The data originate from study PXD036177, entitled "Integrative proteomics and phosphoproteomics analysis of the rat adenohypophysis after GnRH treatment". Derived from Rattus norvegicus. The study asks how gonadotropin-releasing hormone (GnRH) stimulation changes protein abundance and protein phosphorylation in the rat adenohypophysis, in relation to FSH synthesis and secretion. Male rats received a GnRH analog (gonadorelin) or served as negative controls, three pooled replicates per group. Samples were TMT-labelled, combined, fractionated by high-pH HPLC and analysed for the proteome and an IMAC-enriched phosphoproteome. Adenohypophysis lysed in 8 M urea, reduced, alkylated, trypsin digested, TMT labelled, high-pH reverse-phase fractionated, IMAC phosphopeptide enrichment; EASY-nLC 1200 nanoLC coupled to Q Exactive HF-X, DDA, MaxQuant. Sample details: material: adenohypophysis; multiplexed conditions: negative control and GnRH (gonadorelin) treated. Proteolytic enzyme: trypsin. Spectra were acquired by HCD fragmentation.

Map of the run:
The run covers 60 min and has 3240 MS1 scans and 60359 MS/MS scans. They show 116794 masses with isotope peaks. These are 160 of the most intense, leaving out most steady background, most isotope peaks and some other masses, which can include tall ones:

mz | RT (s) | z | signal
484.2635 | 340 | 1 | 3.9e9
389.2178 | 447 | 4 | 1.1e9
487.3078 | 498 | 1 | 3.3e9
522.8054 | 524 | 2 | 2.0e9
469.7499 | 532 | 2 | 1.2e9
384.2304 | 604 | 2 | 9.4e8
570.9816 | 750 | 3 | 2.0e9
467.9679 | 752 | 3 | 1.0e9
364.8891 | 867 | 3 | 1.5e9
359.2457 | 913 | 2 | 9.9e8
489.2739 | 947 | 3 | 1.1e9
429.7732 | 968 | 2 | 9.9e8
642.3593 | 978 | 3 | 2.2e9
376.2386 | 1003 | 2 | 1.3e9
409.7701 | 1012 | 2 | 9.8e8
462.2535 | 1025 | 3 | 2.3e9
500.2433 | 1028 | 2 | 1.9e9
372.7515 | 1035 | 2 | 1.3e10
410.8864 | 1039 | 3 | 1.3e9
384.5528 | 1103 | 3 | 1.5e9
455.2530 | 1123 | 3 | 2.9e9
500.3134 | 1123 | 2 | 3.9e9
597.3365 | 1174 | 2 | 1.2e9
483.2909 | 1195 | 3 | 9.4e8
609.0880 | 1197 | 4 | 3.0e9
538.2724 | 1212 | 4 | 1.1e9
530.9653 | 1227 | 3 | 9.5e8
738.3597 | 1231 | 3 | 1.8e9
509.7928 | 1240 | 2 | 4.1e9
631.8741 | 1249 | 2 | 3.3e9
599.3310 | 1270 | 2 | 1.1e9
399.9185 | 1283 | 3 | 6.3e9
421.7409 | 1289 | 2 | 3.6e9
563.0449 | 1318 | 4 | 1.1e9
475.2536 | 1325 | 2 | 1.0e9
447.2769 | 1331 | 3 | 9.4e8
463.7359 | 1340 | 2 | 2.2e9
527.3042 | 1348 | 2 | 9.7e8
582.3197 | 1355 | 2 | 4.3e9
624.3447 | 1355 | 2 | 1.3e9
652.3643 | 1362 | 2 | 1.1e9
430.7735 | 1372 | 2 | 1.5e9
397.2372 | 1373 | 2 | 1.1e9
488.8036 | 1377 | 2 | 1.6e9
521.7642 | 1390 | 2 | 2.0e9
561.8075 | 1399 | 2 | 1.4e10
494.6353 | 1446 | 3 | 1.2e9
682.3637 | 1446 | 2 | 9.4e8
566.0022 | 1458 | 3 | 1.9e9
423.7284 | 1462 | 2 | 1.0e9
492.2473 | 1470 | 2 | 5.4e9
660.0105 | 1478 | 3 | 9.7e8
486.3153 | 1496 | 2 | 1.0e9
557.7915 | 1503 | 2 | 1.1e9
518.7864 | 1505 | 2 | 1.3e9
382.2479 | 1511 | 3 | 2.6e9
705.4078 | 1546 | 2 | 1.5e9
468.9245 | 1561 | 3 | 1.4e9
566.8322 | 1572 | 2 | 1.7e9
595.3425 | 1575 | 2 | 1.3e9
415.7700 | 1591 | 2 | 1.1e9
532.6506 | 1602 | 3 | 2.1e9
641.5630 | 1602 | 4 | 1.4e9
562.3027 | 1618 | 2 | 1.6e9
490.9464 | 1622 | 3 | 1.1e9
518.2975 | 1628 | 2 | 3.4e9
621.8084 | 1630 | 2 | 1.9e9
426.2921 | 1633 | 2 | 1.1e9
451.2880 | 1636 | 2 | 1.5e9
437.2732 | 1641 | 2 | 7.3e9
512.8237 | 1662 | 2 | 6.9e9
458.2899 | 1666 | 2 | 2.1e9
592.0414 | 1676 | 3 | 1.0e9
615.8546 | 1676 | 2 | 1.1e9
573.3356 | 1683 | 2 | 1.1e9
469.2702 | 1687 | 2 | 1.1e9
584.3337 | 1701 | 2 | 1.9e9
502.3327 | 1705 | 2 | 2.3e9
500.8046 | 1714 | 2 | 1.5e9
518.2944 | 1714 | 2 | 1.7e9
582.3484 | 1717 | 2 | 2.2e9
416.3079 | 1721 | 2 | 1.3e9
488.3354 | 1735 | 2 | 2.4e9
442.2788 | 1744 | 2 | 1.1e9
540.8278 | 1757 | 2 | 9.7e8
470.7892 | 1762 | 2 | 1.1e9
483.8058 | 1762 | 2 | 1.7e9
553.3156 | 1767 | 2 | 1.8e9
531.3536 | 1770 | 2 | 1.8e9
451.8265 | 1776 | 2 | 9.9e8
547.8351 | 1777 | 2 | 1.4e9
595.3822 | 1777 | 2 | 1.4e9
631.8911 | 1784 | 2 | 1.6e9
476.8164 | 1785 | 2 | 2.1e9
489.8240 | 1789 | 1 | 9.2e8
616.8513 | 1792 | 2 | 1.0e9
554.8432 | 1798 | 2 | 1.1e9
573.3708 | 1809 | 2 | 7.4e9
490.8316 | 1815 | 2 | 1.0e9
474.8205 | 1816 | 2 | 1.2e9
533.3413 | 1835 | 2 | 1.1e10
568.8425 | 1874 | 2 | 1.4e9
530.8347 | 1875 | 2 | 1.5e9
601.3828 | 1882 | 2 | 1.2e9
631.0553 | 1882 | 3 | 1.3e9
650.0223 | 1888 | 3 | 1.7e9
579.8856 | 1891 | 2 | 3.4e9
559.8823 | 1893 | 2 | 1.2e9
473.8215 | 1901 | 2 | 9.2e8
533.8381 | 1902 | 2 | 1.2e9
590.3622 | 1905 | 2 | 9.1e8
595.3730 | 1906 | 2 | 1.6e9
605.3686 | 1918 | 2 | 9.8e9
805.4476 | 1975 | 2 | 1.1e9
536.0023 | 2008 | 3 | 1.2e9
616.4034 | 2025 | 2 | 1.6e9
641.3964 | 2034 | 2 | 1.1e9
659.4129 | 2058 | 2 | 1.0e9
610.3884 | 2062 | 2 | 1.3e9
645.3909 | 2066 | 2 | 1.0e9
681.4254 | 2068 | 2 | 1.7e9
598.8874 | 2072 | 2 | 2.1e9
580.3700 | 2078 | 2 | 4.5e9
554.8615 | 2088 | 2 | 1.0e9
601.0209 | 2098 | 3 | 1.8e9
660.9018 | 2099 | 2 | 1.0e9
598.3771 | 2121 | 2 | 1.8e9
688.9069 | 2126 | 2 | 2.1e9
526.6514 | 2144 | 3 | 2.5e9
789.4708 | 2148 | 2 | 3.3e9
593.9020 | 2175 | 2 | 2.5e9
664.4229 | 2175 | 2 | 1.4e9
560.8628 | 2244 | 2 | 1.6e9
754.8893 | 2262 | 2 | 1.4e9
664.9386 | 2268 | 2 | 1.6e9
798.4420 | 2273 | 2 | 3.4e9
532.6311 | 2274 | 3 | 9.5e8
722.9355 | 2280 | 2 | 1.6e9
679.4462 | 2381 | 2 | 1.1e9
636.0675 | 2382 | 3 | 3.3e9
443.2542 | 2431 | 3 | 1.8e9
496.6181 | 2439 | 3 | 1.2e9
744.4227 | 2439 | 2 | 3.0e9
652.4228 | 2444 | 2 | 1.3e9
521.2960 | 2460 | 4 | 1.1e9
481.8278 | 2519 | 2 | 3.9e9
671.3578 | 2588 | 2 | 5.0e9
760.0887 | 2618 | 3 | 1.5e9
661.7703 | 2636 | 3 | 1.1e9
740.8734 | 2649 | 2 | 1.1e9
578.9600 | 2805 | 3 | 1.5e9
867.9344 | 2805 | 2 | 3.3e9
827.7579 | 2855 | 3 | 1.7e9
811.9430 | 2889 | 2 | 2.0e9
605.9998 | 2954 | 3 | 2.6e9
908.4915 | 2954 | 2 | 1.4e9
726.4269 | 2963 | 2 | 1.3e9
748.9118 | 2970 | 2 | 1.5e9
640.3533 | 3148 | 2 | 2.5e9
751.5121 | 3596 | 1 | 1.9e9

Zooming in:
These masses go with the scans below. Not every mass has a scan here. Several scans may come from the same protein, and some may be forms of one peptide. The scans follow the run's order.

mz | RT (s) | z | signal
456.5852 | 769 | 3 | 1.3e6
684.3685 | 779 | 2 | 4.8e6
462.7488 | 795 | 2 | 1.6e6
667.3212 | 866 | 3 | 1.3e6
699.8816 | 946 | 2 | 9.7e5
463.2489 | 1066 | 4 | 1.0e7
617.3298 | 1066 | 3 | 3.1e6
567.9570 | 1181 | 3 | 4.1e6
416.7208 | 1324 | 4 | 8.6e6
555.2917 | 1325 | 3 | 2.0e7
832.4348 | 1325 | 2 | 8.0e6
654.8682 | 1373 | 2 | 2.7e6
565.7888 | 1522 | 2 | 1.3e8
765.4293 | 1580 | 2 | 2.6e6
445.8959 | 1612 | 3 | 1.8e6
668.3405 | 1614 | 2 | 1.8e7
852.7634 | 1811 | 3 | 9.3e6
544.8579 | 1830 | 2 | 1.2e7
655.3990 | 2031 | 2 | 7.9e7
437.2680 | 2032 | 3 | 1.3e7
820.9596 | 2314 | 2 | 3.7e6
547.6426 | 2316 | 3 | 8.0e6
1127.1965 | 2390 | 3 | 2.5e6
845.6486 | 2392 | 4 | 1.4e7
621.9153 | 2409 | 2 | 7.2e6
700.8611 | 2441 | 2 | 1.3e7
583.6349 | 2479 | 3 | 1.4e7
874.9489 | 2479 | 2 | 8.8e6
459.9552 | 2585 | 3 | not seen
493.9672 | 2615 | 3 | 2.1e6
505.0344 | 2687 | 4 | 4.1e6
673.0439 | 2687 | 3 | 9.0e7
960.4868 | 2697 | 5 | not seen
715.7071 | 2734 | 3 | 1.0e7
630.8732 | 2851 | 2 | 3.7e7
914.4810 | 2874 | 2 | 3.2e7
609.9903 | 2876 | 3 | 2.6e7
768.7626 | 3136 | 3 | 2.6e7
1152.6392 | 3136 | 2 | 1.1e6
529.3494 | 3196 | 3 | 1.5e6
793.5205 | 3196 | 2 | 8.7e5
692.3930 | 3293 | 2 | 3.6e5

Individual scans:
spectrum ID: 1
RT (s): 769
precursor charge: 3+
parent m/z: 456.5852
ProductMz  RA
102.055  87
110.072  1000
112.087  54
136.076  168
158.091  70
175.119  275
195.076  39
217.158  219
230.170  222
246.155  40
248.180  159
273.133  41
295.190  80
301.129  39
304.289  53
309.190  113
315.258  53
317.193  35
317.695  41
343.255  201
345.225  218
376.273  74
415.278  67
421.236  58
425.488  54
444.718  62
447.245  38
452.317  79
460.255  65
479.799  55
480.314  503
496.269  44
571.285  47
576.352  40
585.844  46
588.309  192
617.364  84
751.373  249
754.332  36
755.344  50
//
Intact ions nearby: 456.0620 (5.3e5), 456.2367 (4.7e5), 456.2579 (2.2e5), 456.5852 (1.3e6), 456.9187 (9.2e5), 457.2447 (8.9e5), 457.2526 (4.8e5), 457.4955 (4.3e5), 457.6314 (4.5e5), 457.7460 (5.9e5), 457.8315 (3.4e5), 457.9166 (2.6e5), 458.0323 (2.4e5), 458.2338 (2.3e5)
Peak assignments:
- y1, 175.119
- y3, 345.225
- y4, 460.255
- y5, 588.309
- y6, 751.373
- y7(2+), 444.718
- b1, 343.255
- b2, 480.314
- b3, 617.364
- b3(2+), 309.190
- y1-17, 158.091
- y5-17, 571.285
- a1, 315.258
- a2, 452.317
- internal HY-28, 273.133
- internal HY, 301.129
- H immonium, 110.072
- R-17 immonium, 112.087
- Y immonium, 136.076
- tag ion, 230.170
Possible peptides: {"[TMT6plex]-LHHYQDGIR": "very high, 99%"}

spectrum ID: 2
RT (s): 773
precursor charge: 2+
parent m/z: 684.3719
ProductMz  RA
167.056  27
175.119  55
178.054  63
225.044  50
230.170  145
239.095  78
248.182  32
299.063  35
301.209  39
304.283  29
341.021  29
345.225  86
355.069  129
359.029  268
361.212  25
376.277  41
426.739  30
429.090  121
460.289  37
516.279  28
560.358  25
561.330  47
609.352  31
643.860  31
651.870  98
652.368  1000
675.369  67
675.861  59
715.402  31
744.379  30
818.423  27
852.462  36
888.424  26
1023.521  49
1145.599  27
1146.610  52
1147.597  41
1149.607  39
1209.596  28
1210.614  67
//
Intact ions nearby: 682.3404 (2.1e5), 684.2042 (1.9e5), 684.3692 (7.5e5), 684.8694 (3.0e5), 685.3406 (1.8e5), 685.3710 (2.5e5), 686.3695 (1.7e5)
Peak assignments:
- y1, 175.119
- y3, 345.225
- y7, 888.424
- b6, 1023.521
- p-18(2+), 675.369
- p-17(2+), 675.861
- tag ion, 230.170
Possible peptides: {"[TMT6plex]-LHHYQDGIR": "high, 90%"}

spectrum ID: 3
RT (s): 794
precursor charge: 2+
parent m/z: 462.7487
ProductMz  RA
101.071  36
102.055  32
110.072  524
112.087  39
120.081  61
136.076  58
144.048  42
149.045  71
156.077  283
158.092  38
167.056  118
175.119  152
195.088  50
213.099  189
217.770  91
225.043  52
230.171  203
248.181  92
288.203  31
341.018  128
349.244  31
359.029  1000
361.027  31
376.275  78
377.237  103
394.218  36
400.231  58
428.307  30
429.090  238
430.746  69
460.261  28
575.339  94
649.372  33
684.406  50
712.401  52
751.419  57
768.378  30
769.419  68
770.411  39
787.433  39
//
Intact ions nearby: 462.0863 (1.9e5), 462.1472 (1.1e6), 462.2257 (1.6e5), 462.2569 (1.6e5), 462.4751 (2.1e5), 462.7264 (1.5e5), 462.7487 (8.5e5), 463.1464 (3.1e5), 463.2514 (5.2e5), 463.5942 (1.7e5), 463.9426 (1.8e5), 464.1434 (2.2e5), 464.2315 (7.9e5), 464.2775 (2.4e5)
Peak assignments: no ion series assigned
Possible peptides: not identified

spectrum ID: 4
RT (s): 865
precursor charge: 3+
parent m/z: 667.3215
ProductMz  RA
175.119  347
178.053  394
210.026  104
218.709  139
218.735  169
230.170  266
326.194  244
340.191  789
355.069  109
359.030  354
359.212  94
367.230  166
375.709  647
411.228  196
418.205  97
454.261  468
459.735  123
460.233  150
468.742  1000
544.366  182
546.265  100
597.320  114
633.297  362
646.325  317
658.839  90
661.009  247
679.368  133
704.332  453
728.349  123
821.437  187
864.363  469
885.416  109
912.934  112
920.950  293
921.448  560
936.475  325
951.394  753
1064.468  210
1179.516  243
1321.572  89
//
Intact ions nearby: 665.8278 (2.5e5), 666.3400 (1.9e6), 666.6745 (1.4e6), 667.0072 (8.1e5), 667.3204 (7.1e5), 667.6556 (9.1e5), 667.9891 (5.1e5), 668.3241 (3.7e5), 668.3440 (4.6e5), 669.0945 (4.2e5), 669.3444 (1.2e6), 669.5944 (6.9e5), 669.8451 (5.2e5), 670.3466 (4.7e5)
Peak assignments:
- y1, 175.119
- y3, 418.205
- y4, 546.265
- y5, 633.297
- y6, 704.332
- y7, 864.363
- y8, 951.394
- y10, 1179.516
- y12, 1321.572
- b1, 367.230
- b2, 454.261
- b4, 679.368
- b4(2+), 340.191
- b5(2+), 375.709
- b6(2+), 411.228
- b7, 936.475
- b7(2+), 468.742
- b7-18(2+), 459.735
- tag ion, 230.170
Possible peptides: {"[TMT6plex]-HSPQAADLSC[Carbamidomethyl]ASQNER": "very high, 99%"}

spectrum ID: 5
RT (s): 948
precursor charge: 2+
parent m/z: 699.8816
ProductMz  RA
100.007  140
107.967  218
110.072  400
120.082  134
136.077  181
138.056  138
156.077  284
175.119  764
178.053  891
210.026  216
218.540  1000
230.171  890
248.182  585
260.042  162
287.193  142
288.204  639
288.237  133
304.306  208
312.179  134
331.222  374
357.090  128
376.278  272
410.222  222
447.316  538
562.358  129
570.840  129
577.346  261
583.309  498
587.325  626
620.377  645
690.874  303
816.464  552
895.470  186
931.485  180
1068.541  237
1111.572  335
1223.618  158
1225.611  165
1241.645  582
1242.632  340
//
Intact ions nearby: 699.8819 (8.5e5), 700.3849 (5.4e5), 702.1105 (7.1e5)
Peak assignments:
- y1, 175.119
- y2, 288.204
- y7, 816.464
- y8, 931.485
- y9, 1068.541
- b1, 331.222
- b3, 583.309
- b6, 895.470
- b8, 1111.572
- p-18(2+), 690.874
- H immonium, 110.072
- tag ion, 230.171
Possible peptides: {"[TMT6plex]-THDIAQSEIR": "very high, 99%"}

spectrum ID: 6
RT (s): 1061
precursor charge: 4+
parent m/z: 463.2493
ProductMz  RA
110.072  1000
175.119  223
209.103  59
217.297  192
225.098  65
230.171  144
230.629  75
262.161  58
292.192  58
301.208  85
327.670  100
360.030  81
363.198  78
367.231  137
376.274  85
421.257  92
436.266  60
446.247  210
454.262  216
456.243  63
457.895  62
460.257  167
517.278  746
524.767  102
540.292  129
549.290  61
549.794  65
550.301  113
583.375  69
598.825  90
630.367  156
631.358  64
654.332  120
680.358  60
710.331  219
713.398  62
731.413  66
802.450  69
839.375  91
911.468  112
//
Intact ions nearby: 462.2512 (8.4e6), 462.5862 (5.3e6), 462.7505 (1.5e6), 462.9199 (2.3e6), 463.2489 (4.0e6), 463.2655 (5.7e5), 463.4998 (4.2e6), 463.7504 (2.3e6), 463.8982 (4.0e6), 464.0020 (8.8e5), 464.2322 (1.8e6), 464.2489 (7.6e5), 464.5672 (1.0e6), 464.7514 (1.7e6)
Peak assignments:
- y1, 175.119
- y3, 363.198
- y4, 460.257
- y4(2+), 230.629
- y6, 654.332
- y6(2+), 327.670
- y9, 911.468
- y9(2+), 456.243
- y10(2+), 524.767
- b2, 446.247
- b3, 517.278
- b4, 630.367
- b5, 731.413
- b6, 802.450
- b9(2+), 549.290
- b10(2+), 598.825
- b5-18, 713.398
- b9-18(2+), 540.292
- internal AH, 209.103
- internal HS, 225.098
- H immonium, 110.072
- tag ion, 230.171
- b9(2+) iso1, 549.794
Possible peptides: {"[TMT6plex]-TDALTAHSAVHGPTSR": "very high, 99%"}

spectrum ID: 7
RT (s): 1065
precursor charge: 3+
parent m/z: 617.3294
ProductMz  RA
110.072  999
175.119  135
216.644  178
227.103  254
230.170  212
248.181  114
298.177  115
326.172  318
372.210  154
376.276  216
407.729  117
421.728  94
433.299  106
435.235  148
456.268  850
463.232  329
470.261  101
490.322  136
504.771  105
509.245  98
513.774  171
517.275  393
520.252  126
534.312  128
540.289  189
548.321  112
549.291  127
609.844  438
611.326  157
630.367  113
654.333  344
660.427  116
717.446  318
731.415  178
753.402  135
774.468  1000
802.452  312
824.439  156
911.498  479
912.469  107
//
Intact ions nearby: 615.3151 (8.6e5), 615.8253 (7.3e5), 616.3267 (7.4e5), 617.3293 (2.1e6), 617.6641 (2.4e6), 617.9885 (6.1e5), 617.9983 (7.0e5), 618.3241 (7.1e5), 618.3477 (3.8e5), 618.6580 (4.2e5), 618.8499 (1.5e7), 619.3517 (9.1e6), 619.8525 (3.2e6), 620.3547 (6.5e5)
The same neutral mass as scan 6, at another charge and at about the same time. The peaks in common include that scan's b4, b5, b6, b9(2+), y1 and y6.
Peak assignments:
- y1, 175.119
- y6, 654.333
- y7, 753.402
- y8, 824.439
- b4, 630.367
- b5, 731.415
- b6, 802.452
- b7(2+), 470.261
- b8(2+), 513.774
- b9(2+), 549.291
- b8-18(2+), 504.771
- b9-18(2+), 540.289
- p-18(3+), 611.326
- H immonium, 110.072
- tag ion, 230.170
Possible peptides: {"[TMT6plex]-TDALTAHSAVHGPTSR": "very high, 99%"}

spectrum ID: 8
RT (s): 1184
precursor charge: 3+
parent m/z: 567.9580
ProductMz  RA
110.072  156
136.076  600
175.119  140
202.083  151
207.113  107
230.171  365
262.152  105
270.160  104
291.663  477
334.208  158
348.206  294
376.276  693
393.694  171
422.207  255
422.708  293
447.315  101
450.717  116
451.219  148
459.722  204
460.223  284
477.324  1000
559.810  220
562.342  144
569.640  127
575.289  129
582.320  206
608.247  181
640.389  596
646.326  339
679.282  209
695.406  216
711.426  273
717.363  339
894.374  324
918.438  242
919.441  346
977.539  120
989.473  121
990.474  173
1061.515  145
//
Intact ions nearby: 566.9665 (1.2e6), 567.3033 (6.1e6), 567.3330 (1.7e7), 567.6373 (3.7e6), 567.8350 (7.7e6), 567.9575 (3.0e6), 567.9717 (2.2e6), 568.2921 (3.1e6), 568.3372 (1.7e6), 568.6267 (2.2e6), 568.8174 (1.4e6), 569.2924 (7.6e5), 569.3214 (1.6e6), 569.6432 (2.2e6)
Peak assignments:
- y1, 175.119
- y2, 262.152
- y5, 608.247
- y6, 679.282
- y8, 894.374
- b3, 582.320
- b3(2+), 291.663
- b4, 695.406
- b4(2+), 348.206
- H immonium, 110.072
- tag ion, 230.171
Possible peptides: {"[TMT6plex]-HTNLLSQAC[Carbamidomethyl]GESR": "very high, 99%"}
Probably co-isolated: [TMT6plex]-EESAASGGAAYTK[TMT6plex], 3+, precursor 567.30. Ions: y1 376.276, y2 477.324, b3 575.289, y3 640.389, b4 646.326, y4 711.426, b5 717.363, b8 918.438, b9 989.473

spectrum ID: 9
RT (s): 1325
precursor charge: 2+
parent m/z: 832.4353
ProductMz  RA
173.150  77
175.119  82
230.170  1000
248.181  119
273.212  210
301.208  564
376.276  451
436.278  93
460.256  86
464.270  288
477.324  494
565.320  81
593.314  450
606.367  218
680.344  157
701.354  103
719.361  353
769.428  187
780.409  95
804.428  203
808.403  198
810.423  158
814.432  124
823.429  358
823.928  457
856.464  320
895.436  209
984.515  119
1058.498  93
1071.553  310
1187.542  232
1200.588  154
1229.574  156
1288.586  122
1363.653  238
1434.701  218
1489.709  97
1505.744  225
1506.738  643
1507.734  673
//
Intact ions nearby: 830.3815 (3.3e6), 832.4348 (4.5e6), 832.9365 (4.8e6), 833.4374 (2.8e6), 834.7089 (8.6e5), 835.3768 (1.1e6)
Peak assignments:
- y1, 376.276
- y2, 477.324
- y3, 606.367
- y4, 769.428
- y5, 856.464
- y6, 984.515
- y7, 1071.553
- y8, 1200.588
- y9, 1363.653
- b1, 301.208
- b2, 464.270
- b3, 593.314
- b4, 680.344
- b5, 808.403
- b6, 895.436
- b7, 1058.498
- b8, 1187.542
- b9, 1288.586
- a1, 273.212
- a2, 436.278
- a3, 565.320
- a5, 780.409
- p-18(2+), 823.429
- p-17(2+), 823.928
- tag ion, 230.170
Possible peptides: {"[TMT6plex]-AYESQSYETK[TMT6plex]": "very high, 99%"}

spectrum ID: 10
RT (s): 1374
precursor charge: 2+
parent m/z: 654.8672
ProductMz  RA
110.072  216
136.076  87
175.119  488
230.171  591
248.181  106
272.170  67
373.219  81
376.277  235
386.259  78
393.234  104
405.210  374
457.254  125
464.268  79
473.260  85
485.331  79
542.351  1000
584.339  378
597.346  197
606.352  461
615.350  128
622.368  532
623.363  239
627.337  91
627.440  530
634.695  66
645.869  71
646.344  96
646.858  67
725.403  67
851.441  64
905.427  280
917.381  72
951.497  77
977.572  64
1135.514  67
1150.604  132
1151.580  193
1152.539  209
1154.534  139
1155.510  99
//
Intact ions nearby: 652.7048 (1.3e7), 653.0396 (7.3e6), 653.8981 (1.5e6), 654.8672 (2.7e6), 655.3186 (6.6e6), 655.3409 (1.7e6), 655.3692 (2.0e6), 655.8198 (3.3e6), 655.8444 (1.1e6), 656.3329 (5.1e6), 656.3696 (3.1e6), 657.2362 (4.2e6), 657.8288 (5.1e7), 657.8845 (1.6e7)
Peak assignments:
- y1, 376.277
- y6, 951.497
- b2, 473.260
- p-18(2+), 645.869
- p-17(2+), 646.344
- tag ion, 230.171
Possible peptides: {"[TMT6plex]-QDEMTVK[TMT6plex]": "high, 90%"}
Probably co-isolated: [TMT6plex]-YAYYDTER, 2+, precursor 655.32. Ions: y1 175.119, y3 405.210, b2 464.268, b3 627.337, b5 905.427, b7 1135.514

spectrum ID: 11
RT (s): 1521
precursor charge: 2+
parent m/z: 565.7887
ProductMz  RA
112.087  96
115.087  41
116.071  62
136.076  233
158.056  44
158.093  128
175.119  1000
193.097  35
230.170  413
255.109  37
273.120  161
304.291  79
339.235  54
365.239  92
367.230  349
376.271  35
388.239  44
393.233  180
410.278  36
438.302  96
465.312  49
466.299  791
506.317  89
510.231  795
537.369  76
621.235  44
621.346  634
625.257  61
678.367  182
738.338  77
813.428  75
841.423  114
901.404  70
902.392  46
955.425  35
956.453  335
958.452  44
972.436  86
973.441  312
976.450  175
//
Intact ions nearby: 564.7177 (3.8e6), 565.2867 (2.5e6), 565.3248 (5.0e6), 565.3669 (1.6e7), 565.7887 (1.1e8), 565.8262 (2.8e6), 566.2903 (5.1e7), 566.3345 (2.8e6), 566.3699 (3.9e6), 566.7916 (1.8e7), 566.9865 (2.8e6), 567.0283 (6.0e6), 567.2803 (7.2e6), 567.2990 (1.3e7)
Peak assignments:
- y1, 175.119
- y4, 510.231
- y5, 625.257
- y6, 738.338
- b1, 393.233
- b2, 506.317
- b3, 621.346
- b4, 678.367
- b5, 841.423
- b6, 956.453
- y1-17, 158.093
- y2-17, 273.120
- a1, 365.239
- R-17 immonium, 112.087
- Y immonium, 136.076
- tag ion, 230.170
Possible peptides: {"[TMT6plex]-YLDGYDR": "very high, 99%"}

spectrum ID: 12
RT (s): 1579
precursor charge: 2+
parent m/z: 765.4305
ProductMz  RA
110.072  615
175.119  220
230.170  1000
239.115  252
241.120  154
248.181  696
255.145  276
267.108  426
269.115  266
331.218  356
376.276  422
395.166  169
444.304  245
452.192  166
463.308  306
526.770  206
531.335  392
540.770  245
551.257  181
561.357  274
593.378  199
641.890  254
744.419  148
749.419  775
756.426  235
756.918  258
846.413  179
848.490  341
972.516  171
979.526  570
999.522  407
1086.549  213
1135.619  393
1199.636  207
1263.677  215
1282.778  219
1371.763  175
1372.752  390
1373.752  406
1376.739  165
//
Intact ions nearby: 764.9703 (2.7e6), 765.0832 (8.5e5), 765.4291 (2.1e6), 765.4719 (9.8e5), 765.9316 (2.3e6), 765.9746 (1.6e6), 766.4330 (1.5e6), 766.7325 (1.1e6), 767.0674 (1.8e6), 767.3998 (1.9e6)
Peak assignments:
- y1, 175.119
- y10, 999.522
- y11, 1086.549
- y12, 1199.636
- b1, 331.218
- b2, 444.304
- b3, 531.335
- y2-17, 255.145
- p-18(2+), 756.426
- p-17(2+), 756.918
- tag ion, 230.170
Possible peptides: {"[TMT6plex]-TLSPTGNISSAPR": "high, 85%", "none of these": "very low, 15%"}

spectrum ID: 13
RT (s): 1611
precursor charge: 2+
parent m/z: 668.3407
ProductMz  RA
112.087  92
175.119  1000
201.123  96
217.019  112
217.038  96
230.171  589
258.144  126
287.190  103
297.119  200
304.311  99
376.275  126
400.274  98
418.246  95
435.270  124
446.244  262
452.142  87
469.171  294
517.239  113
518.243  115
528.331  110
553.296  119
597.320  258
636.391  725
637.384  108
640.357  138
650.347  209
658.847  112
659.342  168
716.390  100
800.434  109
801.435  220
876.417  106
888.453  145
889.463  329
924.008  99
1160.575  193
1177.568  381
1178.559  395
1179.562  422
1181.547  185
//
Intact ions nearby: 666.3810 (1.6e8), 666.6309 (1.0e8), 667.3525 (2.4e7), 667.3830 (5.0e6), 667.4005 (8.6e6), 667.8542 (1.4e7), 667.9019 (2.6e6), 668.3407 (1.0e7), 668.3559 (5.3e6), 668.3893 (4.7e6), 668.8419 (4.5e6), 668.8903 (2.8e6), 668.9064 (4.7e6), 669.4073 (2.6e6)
Peak assignments:
- y1, 175.119
- b1, 287.190
- b2, 400.274
- b3, 528.331
- b5, 716.390
- b6, 876.417
- R-17 immonium, 112.087
- tag ion, 230.171
Possible peptides: {"[TMT6plex]-GLQGMC[Carbamidomethyl]VGER": "very high, 99%"}

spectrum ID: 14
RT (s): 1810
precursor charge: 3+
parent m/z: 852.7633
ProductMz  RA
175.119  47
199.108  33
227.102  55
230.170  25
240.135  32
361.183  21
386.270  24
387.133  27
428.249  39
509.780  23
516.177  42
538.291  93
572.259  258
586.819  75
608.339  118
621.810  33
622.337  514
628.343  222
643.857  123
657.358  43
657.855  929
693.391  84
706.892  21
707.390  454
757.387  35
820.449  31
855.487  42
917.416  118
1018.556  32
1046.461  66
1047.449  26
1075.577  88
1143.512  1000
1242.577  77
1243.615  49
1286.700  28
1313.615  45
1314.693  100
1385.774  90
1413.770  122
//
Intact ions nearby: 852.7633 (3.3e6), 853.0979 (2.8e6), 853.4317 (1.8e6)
Peak assignments:
- y1, 175.119
- y3, 361.183
- y6, 628.343
- y7, 757.387
- y8, 917.416
- y9, 1046.461
- y10, 1143.512
- y10(2+), 572.259
- y11, 1242.577
- y12, 1313.615
- b1, 386.270
- b6, 855.487
- b6(2+), 428.249
- b7, 1018.556
- b7(2+), 509.780
- b8, 1075.577
- b8(2+), 538.291
- b9(2+), 586.819
- b10(2+), 622.337
- b11, 1314.693
- b11(2+), 657.855
- b12, 1413.770
- b12(2+), 707.390
- a11, 1286.700
- a12, 1385.774
- internal PE-28, 199.108
- internal PE, 227.102
- internal PAA, 240.135
- internal PEC[Carbamidomethyl], 387.133
- internal PEC[Carbamidomethyl]E, 516.177
- tag ion, 230.170
Possible peptides: {"[TMT6plex]-RPVSGEYGPAAVPEC[Carbamidomethyl]EPGLGER": "very high, 99%"}

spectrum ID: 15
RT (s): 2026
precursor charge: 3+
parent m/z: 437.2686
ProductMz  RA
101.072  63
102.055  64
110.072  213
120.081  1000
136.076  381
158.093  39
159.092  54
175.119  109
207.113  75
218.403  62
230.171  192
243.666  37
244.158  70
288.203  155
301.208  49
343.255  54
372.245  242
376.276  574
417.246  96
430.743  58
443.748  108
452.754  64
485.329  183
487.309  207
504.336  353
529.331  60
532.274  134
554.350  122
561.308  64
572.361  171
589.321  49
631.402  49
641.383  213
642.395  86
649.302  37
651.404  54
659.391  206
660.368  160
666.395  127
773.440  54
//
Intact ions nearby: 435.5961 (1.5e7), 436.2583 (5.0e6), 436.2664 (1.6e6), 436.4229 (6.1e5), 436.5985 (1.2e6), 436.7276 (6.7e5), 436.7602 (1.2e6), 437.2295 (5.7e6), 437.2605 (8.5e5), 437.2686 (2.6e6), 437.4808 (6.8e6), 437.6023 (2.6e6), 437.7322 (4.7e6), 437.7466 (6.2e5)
Peak assignments:
- y1, 376.276
- y2, 504.336
- y3, 651.404
- b1, 301.208
- b2, 372.245
- b3, 485.329
- b4, 572.361
- b5, 659.391
- y2-17, 487.309
- y2-17(2+), 244.158
- b4-18, 554.350
- b5-18, 641.383
- a5, 631.402
- Q immonium, 101.072
- F immonium, 120.081
- tag ion, 230.171
Possible peptides: {"[TMT6plex]-AALSSFQK[TMT6plex]": "very high, 99%"}

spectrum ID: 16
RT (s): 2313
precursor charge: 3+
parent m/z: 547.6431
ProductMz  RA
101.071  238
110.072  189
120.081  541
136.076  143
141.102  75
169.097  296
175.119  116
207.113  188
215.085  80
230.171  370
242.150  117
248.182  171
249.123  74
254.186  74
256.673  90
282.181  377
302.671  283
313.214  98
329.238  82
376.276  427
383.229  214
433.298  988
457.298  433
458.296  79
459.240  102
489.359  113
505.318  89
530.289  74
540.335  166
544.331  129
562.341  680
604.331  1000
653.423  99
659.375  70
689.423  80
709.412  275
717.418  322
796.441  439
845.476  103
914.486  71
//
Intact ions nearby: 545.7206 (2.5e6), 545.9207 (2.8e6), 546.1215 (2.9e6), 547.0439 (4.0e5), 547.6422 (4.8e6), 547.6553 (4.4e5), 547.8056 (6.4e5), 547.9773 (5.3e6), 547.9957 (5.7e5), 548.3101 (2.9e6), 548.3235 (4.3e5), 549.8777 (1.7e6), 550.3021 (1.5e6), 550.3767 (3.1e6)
Peak assignments:
- y1, 376.276
- y2, 433.298
- y3, 562.341
- y4, 709.412
- y5, 796.441
- b1, 329.238
- b3, 457.298
- b4, 604.331
- b5, 717.418
- b6, 845.476
- y3-18, 544.331
- b4-64, 540.335
- b5-64, 653.423
- a5, 689.423
- internal LQ, 242.150
- Q immonium, 101.071
- F immonium, 120.081
- tag ion, 230.171
Possible peptides: {"[TMT6plex]-VAGM[Oxidation]LQSFEGK[TMT6plex]": "very high, 99%"}

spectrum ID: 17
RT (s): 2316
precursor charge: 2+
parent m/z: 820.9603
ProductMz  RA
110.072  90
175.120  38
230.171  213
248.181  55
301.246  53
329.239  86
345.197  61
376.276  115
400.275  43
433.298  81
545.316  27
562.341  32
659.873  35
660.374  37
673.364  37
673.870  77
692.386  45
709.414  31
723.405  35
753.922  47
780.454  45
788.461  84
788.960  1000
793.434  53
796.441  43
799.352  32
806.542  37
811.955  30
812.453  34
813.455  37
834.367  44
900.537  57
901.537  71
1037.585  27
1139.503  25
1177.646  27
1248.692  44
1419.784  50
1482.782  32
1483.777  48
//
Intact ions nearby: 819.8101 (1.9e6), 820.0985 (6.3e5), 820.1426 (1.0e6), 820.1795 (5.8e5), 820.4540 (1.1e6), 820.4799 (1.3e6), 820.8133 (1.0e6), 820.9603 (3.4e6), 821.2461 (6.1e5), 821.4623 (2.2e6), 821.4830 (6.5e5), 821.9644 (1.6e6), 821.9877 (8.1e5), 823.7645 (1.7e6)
The same neutral mass as scan 16, at another charge and at about the same time. Recurring here: scan 16's b1, y1, y2, y3, y4 and y5.
Peak assignments:
- y1, 376.276
- y2, 433.298
- y3, 562.341
- y4, 709.414
- y5, 796.441
- y7, 1037.585
- b1, 329.239
- b2, 400.275
- y3-17, 545.316
- y4-17, 692.386
- y9-64, 1177.646
- a1, 301.246
- p-64(2+), 788.960
- p-18(2+), 811.955
- p-17(2+), 812.453
- tag ion, 230.171
Possible peptides: {"[TMT6plex]-VAGM[Oxidation]LQSFEGK[TMT6plex]": "very high, 99%"}

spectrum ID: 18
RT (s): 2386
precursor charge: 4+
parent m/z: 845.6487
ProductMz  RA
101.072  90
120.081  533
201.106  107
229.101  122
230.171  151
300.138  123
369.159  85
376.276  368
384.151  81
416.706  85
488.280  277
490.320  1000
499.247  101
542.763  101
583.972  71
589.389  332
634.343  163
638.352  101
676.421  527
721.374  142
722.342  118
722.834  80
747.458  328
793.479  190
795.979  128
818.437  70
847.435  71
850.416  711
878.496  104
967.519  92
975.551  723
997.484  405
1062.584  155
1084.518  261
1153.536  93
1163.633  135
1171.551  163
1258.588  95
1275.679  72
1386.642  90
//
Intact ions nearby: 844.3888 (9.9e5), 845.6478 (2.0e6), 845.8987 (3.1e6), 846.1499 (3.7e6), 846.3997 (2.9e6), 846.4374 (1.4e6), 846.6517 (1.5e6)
Peak assignments:
- y1, 376.276
- y2, 490.320
- y3, 589.389
- y4, 676.421
- y5, 747.458
- y6, 878.496
- y7, 975.551
- y7(2+), 488.280
- y8, 1062.584
- y9, 1163.633
- b3, 634.343
- b4, 721.374
- b5, 850.416
- b6, 997.484
- b7, 1084.518
- b8, 1171.551
- b9, 1258.588
- b10, 1386.642
- b8-18, 1153.536
- internal PM-28, 201.106
- internal PM, 229.101
- internal PMA, 300.138
- Q immonium, 101.072
- F immonium, 120.081
- tag ion, 230.171
Possible peptides: {"[TMT6plex]-FQESEFSSSQGEDENSAQTSPMASVNK[TMT6plex]": "very high, 99%"}

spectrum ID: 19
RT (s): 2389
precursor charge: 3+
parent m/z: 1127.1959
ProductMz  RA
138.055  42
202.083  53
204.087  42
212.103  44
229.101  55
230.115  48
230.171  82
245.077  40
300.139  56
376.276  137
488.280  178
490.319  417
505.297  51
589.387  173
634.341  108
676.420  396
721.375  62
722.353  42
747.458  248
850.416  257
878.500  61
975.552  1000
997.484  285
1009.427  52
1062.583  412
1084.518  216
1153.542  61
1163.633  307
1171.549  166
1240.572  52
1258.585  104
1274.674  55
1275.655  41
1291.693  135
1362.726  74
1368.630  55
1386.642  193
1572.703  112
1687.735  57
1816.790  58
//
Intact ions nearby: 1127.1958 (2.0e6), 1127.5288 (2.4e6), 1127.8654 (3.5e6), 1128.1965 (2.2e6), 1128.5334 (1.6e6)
Same neutral mass as scan 18, in a different charge state and at about the same time. Shared peaks include scan 18's y3, y4, y5, y6, y7, y7(2+), y8 and y9.
Peak assignments:
- y1, 376.276
- y2, 490.319
- y3, 589.387
- y4, 676.420
- y5, 747.458
- y6, 878.500
- y7, 975.552
- y7(2+), 488.280
- y8, 1062.583
- y9, 1163.633
- y10, 1291.693
- y11, 1362.726
- b2, 505.297
- b3, 634.341
- b4, 721.375
- b5, 850.416
- b6, 997.484
- b7, 1084.518
- b8, 1171.549
- b9, 1258.585
- b10, 1386.642
- b12, 1572.703
- b13, 1687.735
- b14, 1816.790
- y10-17, 1274.674
- b8-18, 1153.542
- b9-18, 1240.572
- b10-18, 1368.630
- internal NS, 202.083
- internal QT-18, 212.103
- internal PM, 229.101
- internal QT, 230.115
- internal ED, 245.077
- internal PMA, 300.139
- tag ion, 230.171
Possible peptides: {"[TMT6plex]-FQESEFSSSQGEDENSAQTSPMASVNK[TMT6plex]": "very high, 99%"}

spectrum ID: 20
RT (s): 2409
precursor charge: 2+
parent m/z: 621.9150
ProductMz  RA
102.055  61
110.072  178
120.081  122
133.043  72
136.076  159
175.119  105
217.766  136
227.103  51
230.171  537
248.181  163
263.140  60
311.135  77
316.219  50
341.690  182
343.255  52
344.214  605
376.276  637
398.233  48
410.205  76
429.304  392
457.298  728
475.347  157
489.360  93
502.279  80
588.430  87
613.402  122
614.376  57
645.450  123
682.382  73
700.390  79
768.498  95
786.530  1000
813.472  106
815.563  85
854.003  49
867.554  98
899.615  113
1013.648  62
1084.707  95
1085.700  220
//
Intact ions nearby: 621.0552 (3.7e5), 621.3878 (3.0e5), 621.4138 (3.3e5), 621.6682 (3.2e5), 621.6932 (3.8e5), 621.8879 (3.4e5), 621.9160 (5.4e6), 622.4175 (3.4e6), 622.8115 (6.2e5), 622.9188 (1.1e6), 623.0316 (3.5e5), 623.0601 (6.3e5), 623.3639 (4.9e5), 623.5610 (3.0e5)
Peak assignments:
- y1, 376.276
- y2, 475.347
- y3, 588.430
- y5, 786.530
- y6, 899.615
- b1, 344.214
- b2, 457.298
- b6, 867.554
- a1, 316.219
- a2, 429.304
- p-17(2+), 613.402
- tag ion, 230.171
Possible peptides: {"[TMT6plex]-NIPTLVK[TMT6plex]": "high, 90%"}

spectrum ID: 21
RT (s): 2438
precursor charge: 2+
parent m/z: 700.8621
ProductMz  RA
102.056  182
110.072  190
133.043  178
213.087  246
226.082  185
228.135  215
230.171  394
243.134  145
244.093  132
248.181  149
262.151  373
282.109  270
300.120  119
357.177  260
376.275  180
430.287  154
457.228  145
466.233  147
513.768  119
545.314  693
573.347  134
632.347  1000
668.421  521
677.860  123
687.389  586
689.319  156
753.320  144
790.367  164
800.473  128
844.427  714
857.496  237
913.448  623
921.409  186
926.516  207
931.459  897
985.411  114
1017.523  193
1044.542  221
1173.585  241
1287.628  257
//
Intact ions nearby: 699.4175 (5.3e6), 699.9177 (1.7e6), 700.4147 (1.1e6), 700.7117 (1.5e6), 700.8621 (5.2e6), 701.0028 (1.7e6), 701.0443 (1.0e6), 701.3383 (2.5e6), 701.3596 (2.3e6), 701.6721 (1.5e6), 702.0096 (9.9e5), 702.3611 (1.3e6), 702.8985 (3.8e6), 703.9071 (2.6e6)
Peak assignments: no ion series assigned
Possible peptides: no peptide assigned
Part of the spectrum fits: [TMT6plex]-ITENIGC[Carbamidomethyl]VMTGM[Oxidation]TADSR, 3+, precursor 701.00. Ions: y2 262.151, b3 573.347, b4 687.389, y7 753.320, b5 800.473, b6 857.496, y9 985.411, b7 1017.523

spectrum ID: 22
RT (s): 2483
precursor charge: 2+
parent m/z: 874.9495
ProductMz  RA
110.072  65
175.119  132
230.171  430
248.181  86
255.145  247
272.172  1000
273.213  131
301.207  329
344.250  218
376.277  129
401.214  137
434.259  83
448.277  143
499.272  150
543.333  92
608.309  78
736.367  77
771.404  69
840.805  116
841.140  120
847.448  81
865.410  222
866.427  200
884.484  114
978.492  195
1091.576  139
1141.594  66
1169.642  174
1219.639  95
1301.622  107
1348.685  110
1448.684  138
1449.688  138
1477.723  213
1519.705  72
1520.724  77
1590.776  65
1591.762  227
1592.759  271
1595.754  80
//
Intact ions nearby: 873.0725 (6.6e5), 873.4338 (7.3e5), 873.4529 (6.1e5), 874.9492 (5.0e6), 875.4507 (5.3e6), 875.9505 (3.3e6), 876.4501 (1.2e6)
Peak assignments:
- y1, 175.119
- y2, 272.172
- y3, 401.214
- y6, 771.404
- y7, 884.484
- y9, 1141.594
- y10, 1301.622
- y11, 1448.684
- b1, 301.207
- b2, 448.277
- b3, 608.309
- b4, 736.367
- b5, 865.410
- b6, 978.492
- b7, 1091.576
- b8, 1219.639
- b9, 1348.685
- b10, 1477.723
- y2-17, 255.145
- a1, 273.213
- p-17(2+), 866.427
- tag ion, 230.171
- y11 iso1, 1449.688
Possible peptides: {"[TMT6plex]-AFC[Carbamidomethyl]QELLQEEPR": "very high, 99%"}

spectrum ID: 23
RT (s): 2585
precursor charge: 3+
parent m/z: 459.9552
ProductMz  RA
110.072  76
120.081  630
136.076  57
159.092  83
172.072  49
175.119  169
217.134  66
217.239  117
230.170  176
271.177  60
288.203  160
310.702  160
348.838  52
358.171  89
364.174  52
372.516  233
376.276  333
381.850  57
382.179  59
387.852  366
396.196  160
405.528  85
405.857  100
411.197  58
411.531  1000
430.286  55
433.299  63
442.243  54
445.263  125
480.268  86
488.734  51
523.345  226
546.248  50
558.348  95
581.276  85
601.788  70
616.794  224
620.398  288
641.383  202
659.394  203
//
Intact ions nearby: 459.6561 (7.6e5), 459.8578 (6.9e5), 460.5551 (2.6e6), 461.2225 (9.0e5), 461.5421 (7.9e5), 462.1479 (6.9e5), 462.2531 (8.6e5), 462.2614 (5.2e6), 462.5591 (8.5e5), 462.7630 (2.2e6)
Peak assignments:
- y1, 376.276
- y2, 523.345
- y3, 620.398
- y3(2+), 310.702
- b2, 445.263
- b3, 558.348
- b4, 659.394
- b4-18, 641.383
- F immonium, 120.081
- tag ion, 230.170
Possible peptides: {"[TMT6plex]-NTITVPFK[TMT6plex]": "very high, 99%"}

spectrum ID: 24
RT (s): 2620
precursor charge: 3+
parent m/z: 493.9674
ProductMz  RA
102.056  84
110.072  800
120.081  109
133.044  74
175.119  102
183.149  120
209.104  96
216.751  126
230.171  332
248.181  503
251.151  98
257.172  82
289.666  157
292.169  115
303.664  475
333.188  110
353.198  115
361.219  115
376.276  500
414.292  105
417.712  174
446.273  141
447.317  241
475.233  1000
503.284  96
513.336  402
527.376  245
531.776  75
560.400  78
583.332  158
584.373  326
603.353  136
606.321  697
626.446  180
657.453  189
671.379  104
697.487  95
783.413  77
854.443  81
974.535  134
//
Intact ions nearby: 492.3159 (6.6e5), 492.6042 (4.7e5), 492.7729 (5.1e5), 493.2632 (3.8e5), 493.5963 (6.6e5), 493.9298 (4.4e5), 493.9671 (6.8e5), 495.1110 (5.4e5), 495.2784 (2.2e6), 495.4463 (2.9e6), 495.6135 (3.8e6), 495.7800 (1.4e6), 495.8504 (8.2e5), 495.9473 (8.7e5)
Peak assignments:
- y1, 175.119
- y3, 333.188
- y4, 446.273
- y5, 583.332
- y5(2+), 292.169
- y7, 783.413
- y8, 854.443
- b2, 414.292
- b3, 527.376
- b4, 626.446
- b5, 697.487
- E immonium, 102.056
- H immonium, 110.072
- tag ion, 230.171
Possible peptides: {"[TMT6plex]-ALLVAAEHLSAR": "very high, 99%"}

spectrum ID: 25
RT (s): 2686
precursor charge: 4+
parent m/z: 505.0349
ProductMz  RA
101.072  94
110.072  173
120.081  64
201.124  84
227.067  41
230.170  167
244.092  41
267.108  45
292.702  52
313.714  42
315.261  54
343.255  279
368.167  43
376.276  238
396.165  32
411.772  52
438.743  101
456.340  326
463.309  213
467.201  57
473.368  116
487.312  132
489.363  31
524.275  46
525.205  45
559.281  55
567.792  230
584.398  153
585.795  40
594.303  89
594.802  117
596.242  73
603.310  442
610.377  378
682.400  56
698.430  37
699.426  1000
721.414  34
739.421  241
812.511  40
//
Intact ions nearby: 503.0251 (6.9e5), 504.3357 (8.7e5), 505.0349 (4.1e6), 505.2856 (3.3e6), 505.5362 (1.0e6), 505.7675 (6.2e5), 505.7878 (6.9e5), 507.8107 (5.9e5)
Peak assignments:
- y1, 376.276
- y2, 463.309
- y3, 610.377
- y4, 739.421
- y5(2+), 438.743
- y7(2+), 524.275
- y8(2+), 567.792
- y9(2+), 603.310
- b1, 343.255
- b2, 456.340
- b3, 584.398
- b4, 699.426
- b5, 812.511
- y4-18, 721.414
- y8-17(2+), 559.281
- y9-18(2+), 594.303
- y9-17(2+), 594.802
- b4-17, 682.400
- a1, 315.261
- internal QD, 244.092
- internal HE, 267.108
- internal SGNH, 396.165
- Q immonium, 101.072
- H immonium, 110.072
- F immonium, 120.081
- tag ion, 230.170
Possible peptides: {"[TMT6plex]-ILQDIASGNHEFSK[TMT6plex]": "very high, 99%"}

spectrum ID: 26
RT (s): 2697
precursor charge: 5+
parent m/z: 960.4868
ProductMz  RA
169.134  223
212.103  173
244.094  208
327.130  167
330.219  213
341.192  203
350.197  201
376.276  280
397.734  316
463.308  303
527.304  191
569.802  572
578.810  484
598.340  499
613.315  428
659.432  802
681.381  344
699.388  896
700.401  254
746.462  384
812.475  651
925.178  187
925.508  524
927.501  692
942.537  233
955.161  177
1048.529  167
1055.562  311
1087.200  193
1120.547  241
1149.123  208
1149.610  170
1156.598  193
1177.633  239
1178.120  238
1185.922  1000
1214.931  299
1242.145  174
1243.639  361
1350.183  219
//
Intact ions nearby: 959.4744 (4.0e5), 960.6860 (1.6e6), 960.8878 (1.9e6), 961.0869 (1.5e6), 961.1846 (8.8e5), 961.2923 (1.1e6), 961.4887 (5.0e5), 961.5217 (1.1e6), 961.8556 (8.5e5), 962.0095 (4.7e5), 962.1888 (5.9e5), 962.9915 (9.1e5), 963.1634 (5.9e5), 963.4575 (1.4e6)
Peak assignments:
- y1, 376.276
- y2, 463.308
- y4, 659.432
- y4(2+), 330.219
- y5, 746.462
- y13(2+), 942.537
- y17(2+), 1149.123
- y18(2+), 1177.633
- y19(2+), 1242.145
- y21(2+), 1350.183
- y25(3+), 1048.529
- y27(3+), 1120.547
- y29(3+), 1185.922
- y30(3+), 1214.931
- b3, 527.304
- b4, 598.340
- b5, 699.388
- b6, 812.475
- b7, 927.501
- b8, 1055.562
- b9, 1156.598
- b10, 1243.639
- b5-18, 681.381
- internal DQ, 244.094
Possible peptides: {"[TMT6plex]-APEATLDQTSPVTDAEMLTDEGPSNDK[TMT6plex]GHTEENLSPVSK[TMT6plex]": "very high, 99%"}

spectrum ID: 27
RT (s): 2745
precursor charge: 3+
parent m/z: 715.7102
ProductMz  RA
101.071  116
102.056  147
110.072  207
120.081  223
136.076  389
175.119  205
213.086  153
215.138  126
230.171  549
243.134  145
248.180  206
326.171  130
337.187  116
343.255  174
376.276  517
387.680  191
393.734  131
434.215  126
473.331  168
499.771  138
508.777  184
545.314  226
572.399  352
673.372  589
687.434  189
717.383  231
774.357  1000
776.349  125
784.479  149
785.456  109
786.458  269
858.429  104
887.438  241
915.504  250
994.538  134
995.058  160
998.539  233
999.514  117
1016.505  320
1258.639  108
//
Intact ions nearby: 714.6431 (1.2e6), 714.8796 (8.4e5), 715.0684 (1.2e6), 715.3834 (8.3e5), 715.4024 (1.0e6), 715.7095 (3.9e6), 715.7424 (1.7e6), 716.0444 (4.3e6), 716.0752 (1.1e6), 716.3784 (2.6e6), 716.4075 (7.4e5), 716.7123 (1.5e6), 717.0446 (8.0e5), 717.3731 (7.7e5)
Peak assignments:
- y1, 175.119
- y3, 434.215
- y6, 774.357
- y6(2+), 387.680
- y7, 887.438
- b3, 545.314
- b4, 673.372
- b5, 786.458
- b6, 915.504
- b7-18, 998.539
- b7-17, 999.514
- Q immonium, 101.071
- E immonium, 102.056
- tag ion, 230.171
Possible peptides: {"[TMT6plex]-DTVQLETLELPQDC[Carbamidomethyl]VR": "very high, 99%"}

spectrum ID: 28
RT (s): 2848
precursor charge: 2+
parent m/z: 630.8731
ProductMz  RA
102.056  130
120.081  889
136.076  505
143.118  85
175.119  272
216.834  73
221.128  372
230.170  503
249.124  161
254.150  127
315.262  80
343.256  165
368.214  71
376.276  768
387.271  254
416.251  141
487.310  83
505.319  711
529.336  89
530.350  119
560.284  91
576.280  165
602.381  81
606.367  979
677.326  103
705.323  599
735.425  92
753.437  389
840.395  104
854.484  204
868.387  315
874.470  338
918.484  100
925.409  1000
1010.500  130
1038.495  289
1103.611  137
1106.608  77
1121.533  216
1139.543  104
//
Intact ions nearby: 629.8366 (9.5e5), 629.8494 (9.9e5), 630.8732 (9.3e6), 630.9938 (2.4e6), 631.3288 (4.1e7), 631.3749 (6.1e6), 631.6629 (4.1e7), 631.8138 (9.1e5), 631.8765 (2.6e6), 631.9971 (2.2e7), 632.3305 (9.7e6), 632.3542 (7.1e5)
Peak assignments:
- y1, 175.119
- y3, 387.271
- y8, 918.484
- b1, 343.256
- b6, 874.470
- a1, 315.262
- E immonium, 102.056
- tag ion, 230.170
Possible peptides: {"[TMT6plex]-LSSLEDVLR": "moderate, 80%", "[TMT6plex]-LSETVDLVR": "very low, 10%"}
More than one peptide fits the precursor and some of the fragments.

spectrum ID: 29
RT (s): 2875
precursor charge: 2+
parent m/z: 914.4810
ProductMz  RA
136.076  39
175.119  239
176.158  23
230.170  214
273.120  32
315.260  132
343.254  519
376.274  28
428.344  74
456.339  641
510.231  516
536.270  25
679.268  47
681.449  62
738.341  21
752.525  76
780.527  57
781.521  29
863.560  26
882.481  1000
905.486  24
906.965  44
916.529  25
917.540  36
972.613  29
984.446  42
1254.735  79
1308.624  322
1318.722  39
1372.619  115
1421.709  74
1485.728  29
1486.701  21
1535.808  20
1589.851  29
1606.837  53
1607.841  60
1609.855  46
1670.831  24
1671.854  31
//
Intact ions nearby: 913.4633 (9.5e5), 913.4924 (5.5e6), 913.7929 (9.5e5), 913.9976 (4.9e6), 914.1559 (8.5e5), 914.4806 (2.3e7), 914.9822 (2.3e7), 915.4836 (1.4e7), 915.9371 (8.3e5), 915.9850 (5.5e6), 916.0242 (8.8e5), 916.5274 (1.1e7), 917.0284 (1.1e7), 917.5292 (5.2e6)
Compared with scan 11, the neutral mass is about 697.38 Da heavier. Shared peaks include scan 11's y1, y4 and y6. Moved by the same mass: that scan's b3 to 1318.722 (b9 here).
Peak assignments:
- y1, 175.119
- y4, 510.231
- y6, 738.341
- y11, 1372.619
- b1, 343.254
- b2, 456.339
- b4, 681.449
- b9, 1318.722
- y2-17, 273.120
- y8-64, 984.446
- y11-64, 1308.624
- y12-64, 1421.709
- b6-64, 863.560
- b9-64, 1254.735
- b12-64, 1589.851
- a1, 315.260
- a2, 428.344
- p-64(2+), 882.481
- Y immonium, 136.076
- tag ion, 230.170
Possible peptides: {"[TMT6plex]-LLPQVM[Oxidation]YLDGYDR": "very high, 99%"}

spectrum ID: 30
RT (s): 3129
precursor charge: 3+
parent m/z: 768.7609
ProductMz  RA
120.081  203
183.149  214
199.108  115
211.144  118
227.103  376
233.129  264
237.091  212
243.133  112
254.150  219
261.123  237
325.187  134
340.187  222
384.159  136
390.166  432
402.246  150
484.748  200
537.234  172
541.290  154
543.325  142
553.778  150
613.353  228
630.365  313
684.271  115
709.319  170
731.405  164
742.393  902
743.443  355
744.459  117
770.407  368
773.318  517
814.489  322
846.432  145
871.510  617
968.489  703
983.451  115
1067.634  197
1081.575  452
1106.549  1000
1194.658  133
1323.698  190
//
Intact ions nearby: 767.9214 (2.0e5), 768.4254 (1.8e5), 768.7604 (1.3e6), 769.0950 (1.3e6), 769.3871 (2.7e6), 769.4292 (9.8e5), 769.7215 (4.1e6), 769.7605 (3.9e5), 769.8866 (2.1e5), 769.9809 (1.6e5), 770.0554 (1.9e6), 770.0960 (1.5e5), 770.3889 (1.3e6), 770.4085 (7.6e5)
Peak assignments:
- y3, 402.246
- y6, 731.405
- y7, 846.432
- y9, 1106.549
- y9(2+), 553.778
- b4, 630.365
- b6, 814.489
- b7, 871.510
- b9-18, 1067.634
Possible peptides: {"[TMT6plex]-ALSEIAGITLPYDTLDQVR": "high, 90%"}

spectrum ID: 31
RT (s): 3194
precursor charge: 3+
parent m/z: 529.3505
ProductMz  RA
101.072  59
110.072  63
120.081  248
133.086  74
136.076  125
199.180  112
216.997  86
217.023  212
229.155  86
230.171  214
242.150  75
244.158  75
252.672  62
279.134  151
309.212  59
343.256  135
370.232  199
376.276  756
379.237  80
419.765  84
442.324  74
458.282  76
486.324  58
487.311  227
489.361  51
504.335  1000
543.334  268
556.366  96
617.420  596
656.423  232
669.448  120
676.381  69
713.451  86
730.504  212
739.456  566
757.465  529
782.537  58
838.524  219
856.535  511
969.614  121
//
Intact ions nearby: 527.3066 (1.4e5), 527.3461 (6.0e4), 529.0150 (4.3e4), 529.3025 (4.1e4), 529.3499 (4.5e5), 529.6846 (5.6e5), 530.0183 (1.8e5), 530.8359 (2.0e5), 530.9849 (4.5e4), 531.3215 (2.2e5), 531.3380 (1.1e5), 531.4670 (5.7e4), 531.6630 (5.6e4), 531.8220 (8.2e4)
Peak assignments:
- y1, 376.276
- y2, 504.335
- y2(2+), 252.672
- y3, 617.420
- y3(2+), 309.212
- y4, 730.504
- b1, 343.256
- b3, 543.334
- b4, 656.423
- b5, 757.465
- b6, 856.535
- b7, 969.614
- y2-18, 486.324
- y2-17, 487.311
- y2-17(2+), 244.158
- b5-18, 739.456
- b6-18, 838.524
- internal LQ, 242.150
- Q immonium, 101.072
- tag ion, 230.171
Possible peptides: {"[TMT6plex]-LAELTVLLQK[TMT6plex]": "very high, 99%"}

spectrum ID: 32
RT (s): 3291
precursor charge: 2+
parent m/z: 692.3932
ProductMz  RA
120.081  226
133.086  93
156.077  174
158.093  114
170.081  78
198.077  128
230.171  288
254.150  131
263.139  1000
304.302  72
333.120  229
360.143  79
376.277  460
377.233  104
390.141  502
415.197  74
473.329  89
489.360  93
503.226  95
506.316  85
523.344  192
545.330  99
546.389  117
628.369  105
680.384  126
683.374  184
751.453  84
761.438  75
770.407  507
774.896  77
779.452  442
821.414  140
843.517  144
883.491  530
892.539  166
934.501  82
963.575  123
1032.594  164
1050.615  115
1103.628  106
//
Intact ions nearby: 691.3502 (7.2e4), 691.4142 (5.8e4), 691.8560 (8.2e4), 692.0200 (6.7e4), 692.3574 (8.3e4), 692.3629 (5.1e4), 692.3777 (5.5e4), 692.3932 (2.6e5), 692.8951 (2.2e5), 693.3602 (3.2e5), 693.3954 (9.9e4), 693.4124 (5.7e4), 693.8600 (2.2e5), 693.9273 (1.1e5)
Peak assignments:
- y2, 263.139
- b2, 506.316
- b4, 680.384
- b5, 779.452
- b6, 892.539
- b7, 963.575
- b8, 1050.615
- b5-18, 761.438
- b8-18, 1032.594
- b9-18, 1103.628
- a5, 751.453
- F immonium, 120.081
- tag ion, 230.171
Possible peptides: {"[TMT6plex]-YLSSVLASAPF": "very high, 99%"}

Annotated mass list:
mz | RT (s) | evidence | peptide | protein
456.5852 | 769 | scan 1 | [TMT6plex]-LHHYQDGIR | Herc1
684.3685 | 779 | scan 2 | [TMT6plex]-LHHYQDGIR | Herc1
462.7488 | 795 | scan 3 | no label | -
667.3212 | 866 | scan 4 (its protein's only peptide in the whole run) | [TMT6plex]-HSPQAADLSC[Carbamidomethyl]ASQNER | Mapkbp1 (rests on one peptide)
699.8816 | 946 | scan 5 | [TMT6plex]-THDIAQSEIR | Herc1
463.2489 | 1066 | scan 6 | [TMT6plex]-TDALTAHSAVHGPTSR | Sun1
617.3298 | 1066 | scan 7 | [TMT6plex]-TDALTAHSAVHGPTSR | Sun1
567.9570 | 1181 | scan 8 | [TMT6plex]-HTNLLSQAC[Carbamidomethyl]GESR | Herc1
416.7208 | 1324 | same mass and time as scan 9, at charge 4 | [TMT6plex]-AYESQSYETK[TMT6plex] | Sun1
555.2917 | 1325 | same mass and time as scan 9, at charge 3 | [TMT6plex]-AYESQSYETK[TMT6plex] | Sun1
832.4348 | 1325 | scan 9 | [TMT6plex]-AYESQSYETK[TMT6plex] | Sun1
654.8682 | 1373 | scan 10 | [TMT6plex]-QDEMTVK[TMT6plex] | Fcsk
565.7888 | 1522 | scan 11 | [TMT6plex]-YLDGYDR | Anp32a (or a close relative)
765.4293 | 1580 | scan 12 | [TMT6plex]-TLSPTGNISSAPR | Sun1
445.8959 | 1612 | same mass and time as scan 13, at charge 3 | [TMT6plex]-GLQGMC[Carbamidomethyl]VGER | Fkbp10
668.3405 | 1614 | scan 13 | [TMT6plex]-GLQGMC[Carbamidomethyl]VGER | Fkbp10
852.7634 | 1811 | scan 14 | [TMT6plex]-RPVSGEYGPAAVPEC[Carbamidomethyl]EPGLGER | Fam169a
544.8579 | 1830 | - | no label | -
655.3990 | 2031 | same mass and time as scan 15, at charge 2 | [TMT6plex]-AALSSFQK[TMT6plex] | Cops2
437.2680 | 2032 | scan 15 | [TMT6plex]-AALSSFQK[TMT6plex] | Cops2
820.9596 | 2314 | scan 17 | [TMT6plex]-VAGM[Oxidation]LQSFEGK[TMT6plex] | Ndufs1
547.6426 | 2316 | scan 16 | [TMT6plex]-VAGM[Oxidation]LQSFEGK[TMT6plex] | Ndufs1
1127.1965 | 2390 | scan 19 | [TMT6plex]-FQESEFSSSQGEDENSAQTSPMASVNK[TMT6plex] | Fam169a
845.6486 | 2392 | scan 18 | [TMT6plex]-FQESEFSSSQGEDENSAQTSPMASVNK[TMT6plex] | Fam169a
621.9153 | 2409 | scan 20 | [TMT6plex]-NIPTLVK[TMT6plex] | Herc1
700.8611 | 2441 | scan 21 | no label | -
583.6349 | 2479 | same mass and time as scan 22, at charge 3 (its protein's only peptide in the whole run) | [TMT6plex]-AFC[Carbamidomethyl]QELLQEEPR | Rdh14 (rests on one peptide)
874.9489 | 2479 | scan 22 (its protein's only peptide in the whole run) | [TMT6plex]-AFC[Carbamidomethyl]QELLQEEPR | Rdh14 (rests on one peptide)
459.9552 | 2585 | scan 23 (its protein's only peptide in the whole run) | [TMT6plex]-NTITVPFK[TMT6plex] | Purg (rests on one peptide)
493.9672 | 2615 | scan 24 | [TMT6plex]-ALLVAAEHLSAR | Fcsk
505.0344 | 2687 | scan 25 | [TMT6plex]-ILQDIASGNHEFSK[TMT6plex] | Ndufs1
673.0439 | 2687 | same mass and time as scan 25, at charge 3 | [TMT6plex]-ILQDIASGNHEFSK[TMT6plex] | Ndufs1
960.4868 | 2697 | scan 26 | [TMT6plex]-APEATLDQTSPVTDAEMLTDEGPSNDK[TMT6plex]GHTEENLSPVSK[TMT6plex] | Fam169a
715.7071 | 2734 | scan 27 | [TMT6plex]-DTVQLETLELPQDC[Carbamidomethyl]VR | Fkbp10
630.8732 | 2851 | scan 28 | [TMT6plex]-LSSLEDVLR (uncertain) | Sun1, if the peptide is right
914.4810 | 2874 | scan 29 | [TMT6plex]-LLPQVM[Oxidation]YLDGYDR | Anp32a
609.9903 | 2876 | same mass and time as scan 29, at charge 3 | [TMT6plex]-LLPQVM[Oxidation]YLDGYDR | Anp32a
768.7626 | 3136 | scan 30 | [TMT6plex]-ALSEIAGITLPYDTLDQVR | Ndufs1
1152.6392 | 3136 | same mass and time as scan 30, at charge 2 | [TMT6plex]-ALSEIAGITLPYDTLDQVR | Ndufs1
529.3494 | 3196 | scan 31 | [TMT6plex]-LAELTVLLQK[TMT6plex] | Sun1
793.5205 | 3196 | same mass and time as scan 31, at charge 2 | [TMT6plex]-LAELTVLLQK[TMT6plex] | Sun1
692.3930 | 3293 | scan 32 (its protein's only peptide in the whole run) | [TMT6plex]-YLSSVLASAPF | Prr12 (rests on one peptide)

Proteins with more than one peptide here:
- Scans 1, 2, 5, 8 and 20: 4 peptides of HECT and RLD domain containing E3 ubiquitin protein ligase family member 1 (Herc1, A0A0G2JTT6). These scans cover residues 552-558, 1274-1286, 1703-1711 and 2493-2502 of its 4869 residues.
- Scans 6, 7, 9, 12 and 31: 4 peptides of Sad1 and UNC84 domain containing 1 (Sun1, A0A8I6A5F2). These scans cover residues 224-239, 301-310, 539-548 and 859-871 of its 944 residues. Scan 28 may belong here too.
- Scans 10 and 24: 2 peptides of Fucose kinase (Fcsk, A0ABK0LNN2). These scans cover residues 112-123 and 817-823 of its 1139 residues.
- Scans 11 and 29: 2 peptides of Acidic leucine-rich nuclear phosphoprotein 32 family member A (Anp32a, P49911). These scans cover residues 138-150 of its 247 residues. 1 of the peptides could also come from a close relative.
- Scans 13 and 27: 2 peptides of peptidylprolyl isomerase (Fkbp10, Q5U2V1). These scans cover residues 271-286 and 447-456 of its 587 residues.
- Scans 14, 18, 19 and 26: 3 peptides of Family with sequence similarity 169, member A (Fam169a, A0A8I6G2A6). These scans cover residues 278-299, 343-369 and 479-517 of its 666 residues.
- Scans 16, 17, 25 and 30: 3 peptides of NADH-ubiquinone oxidoreductase 75 kDa subunit, mitochondrial (Ndufs1, Q66HF1). These scans cover residues 326-336, 451-464 and 625-643 of its 727 residues.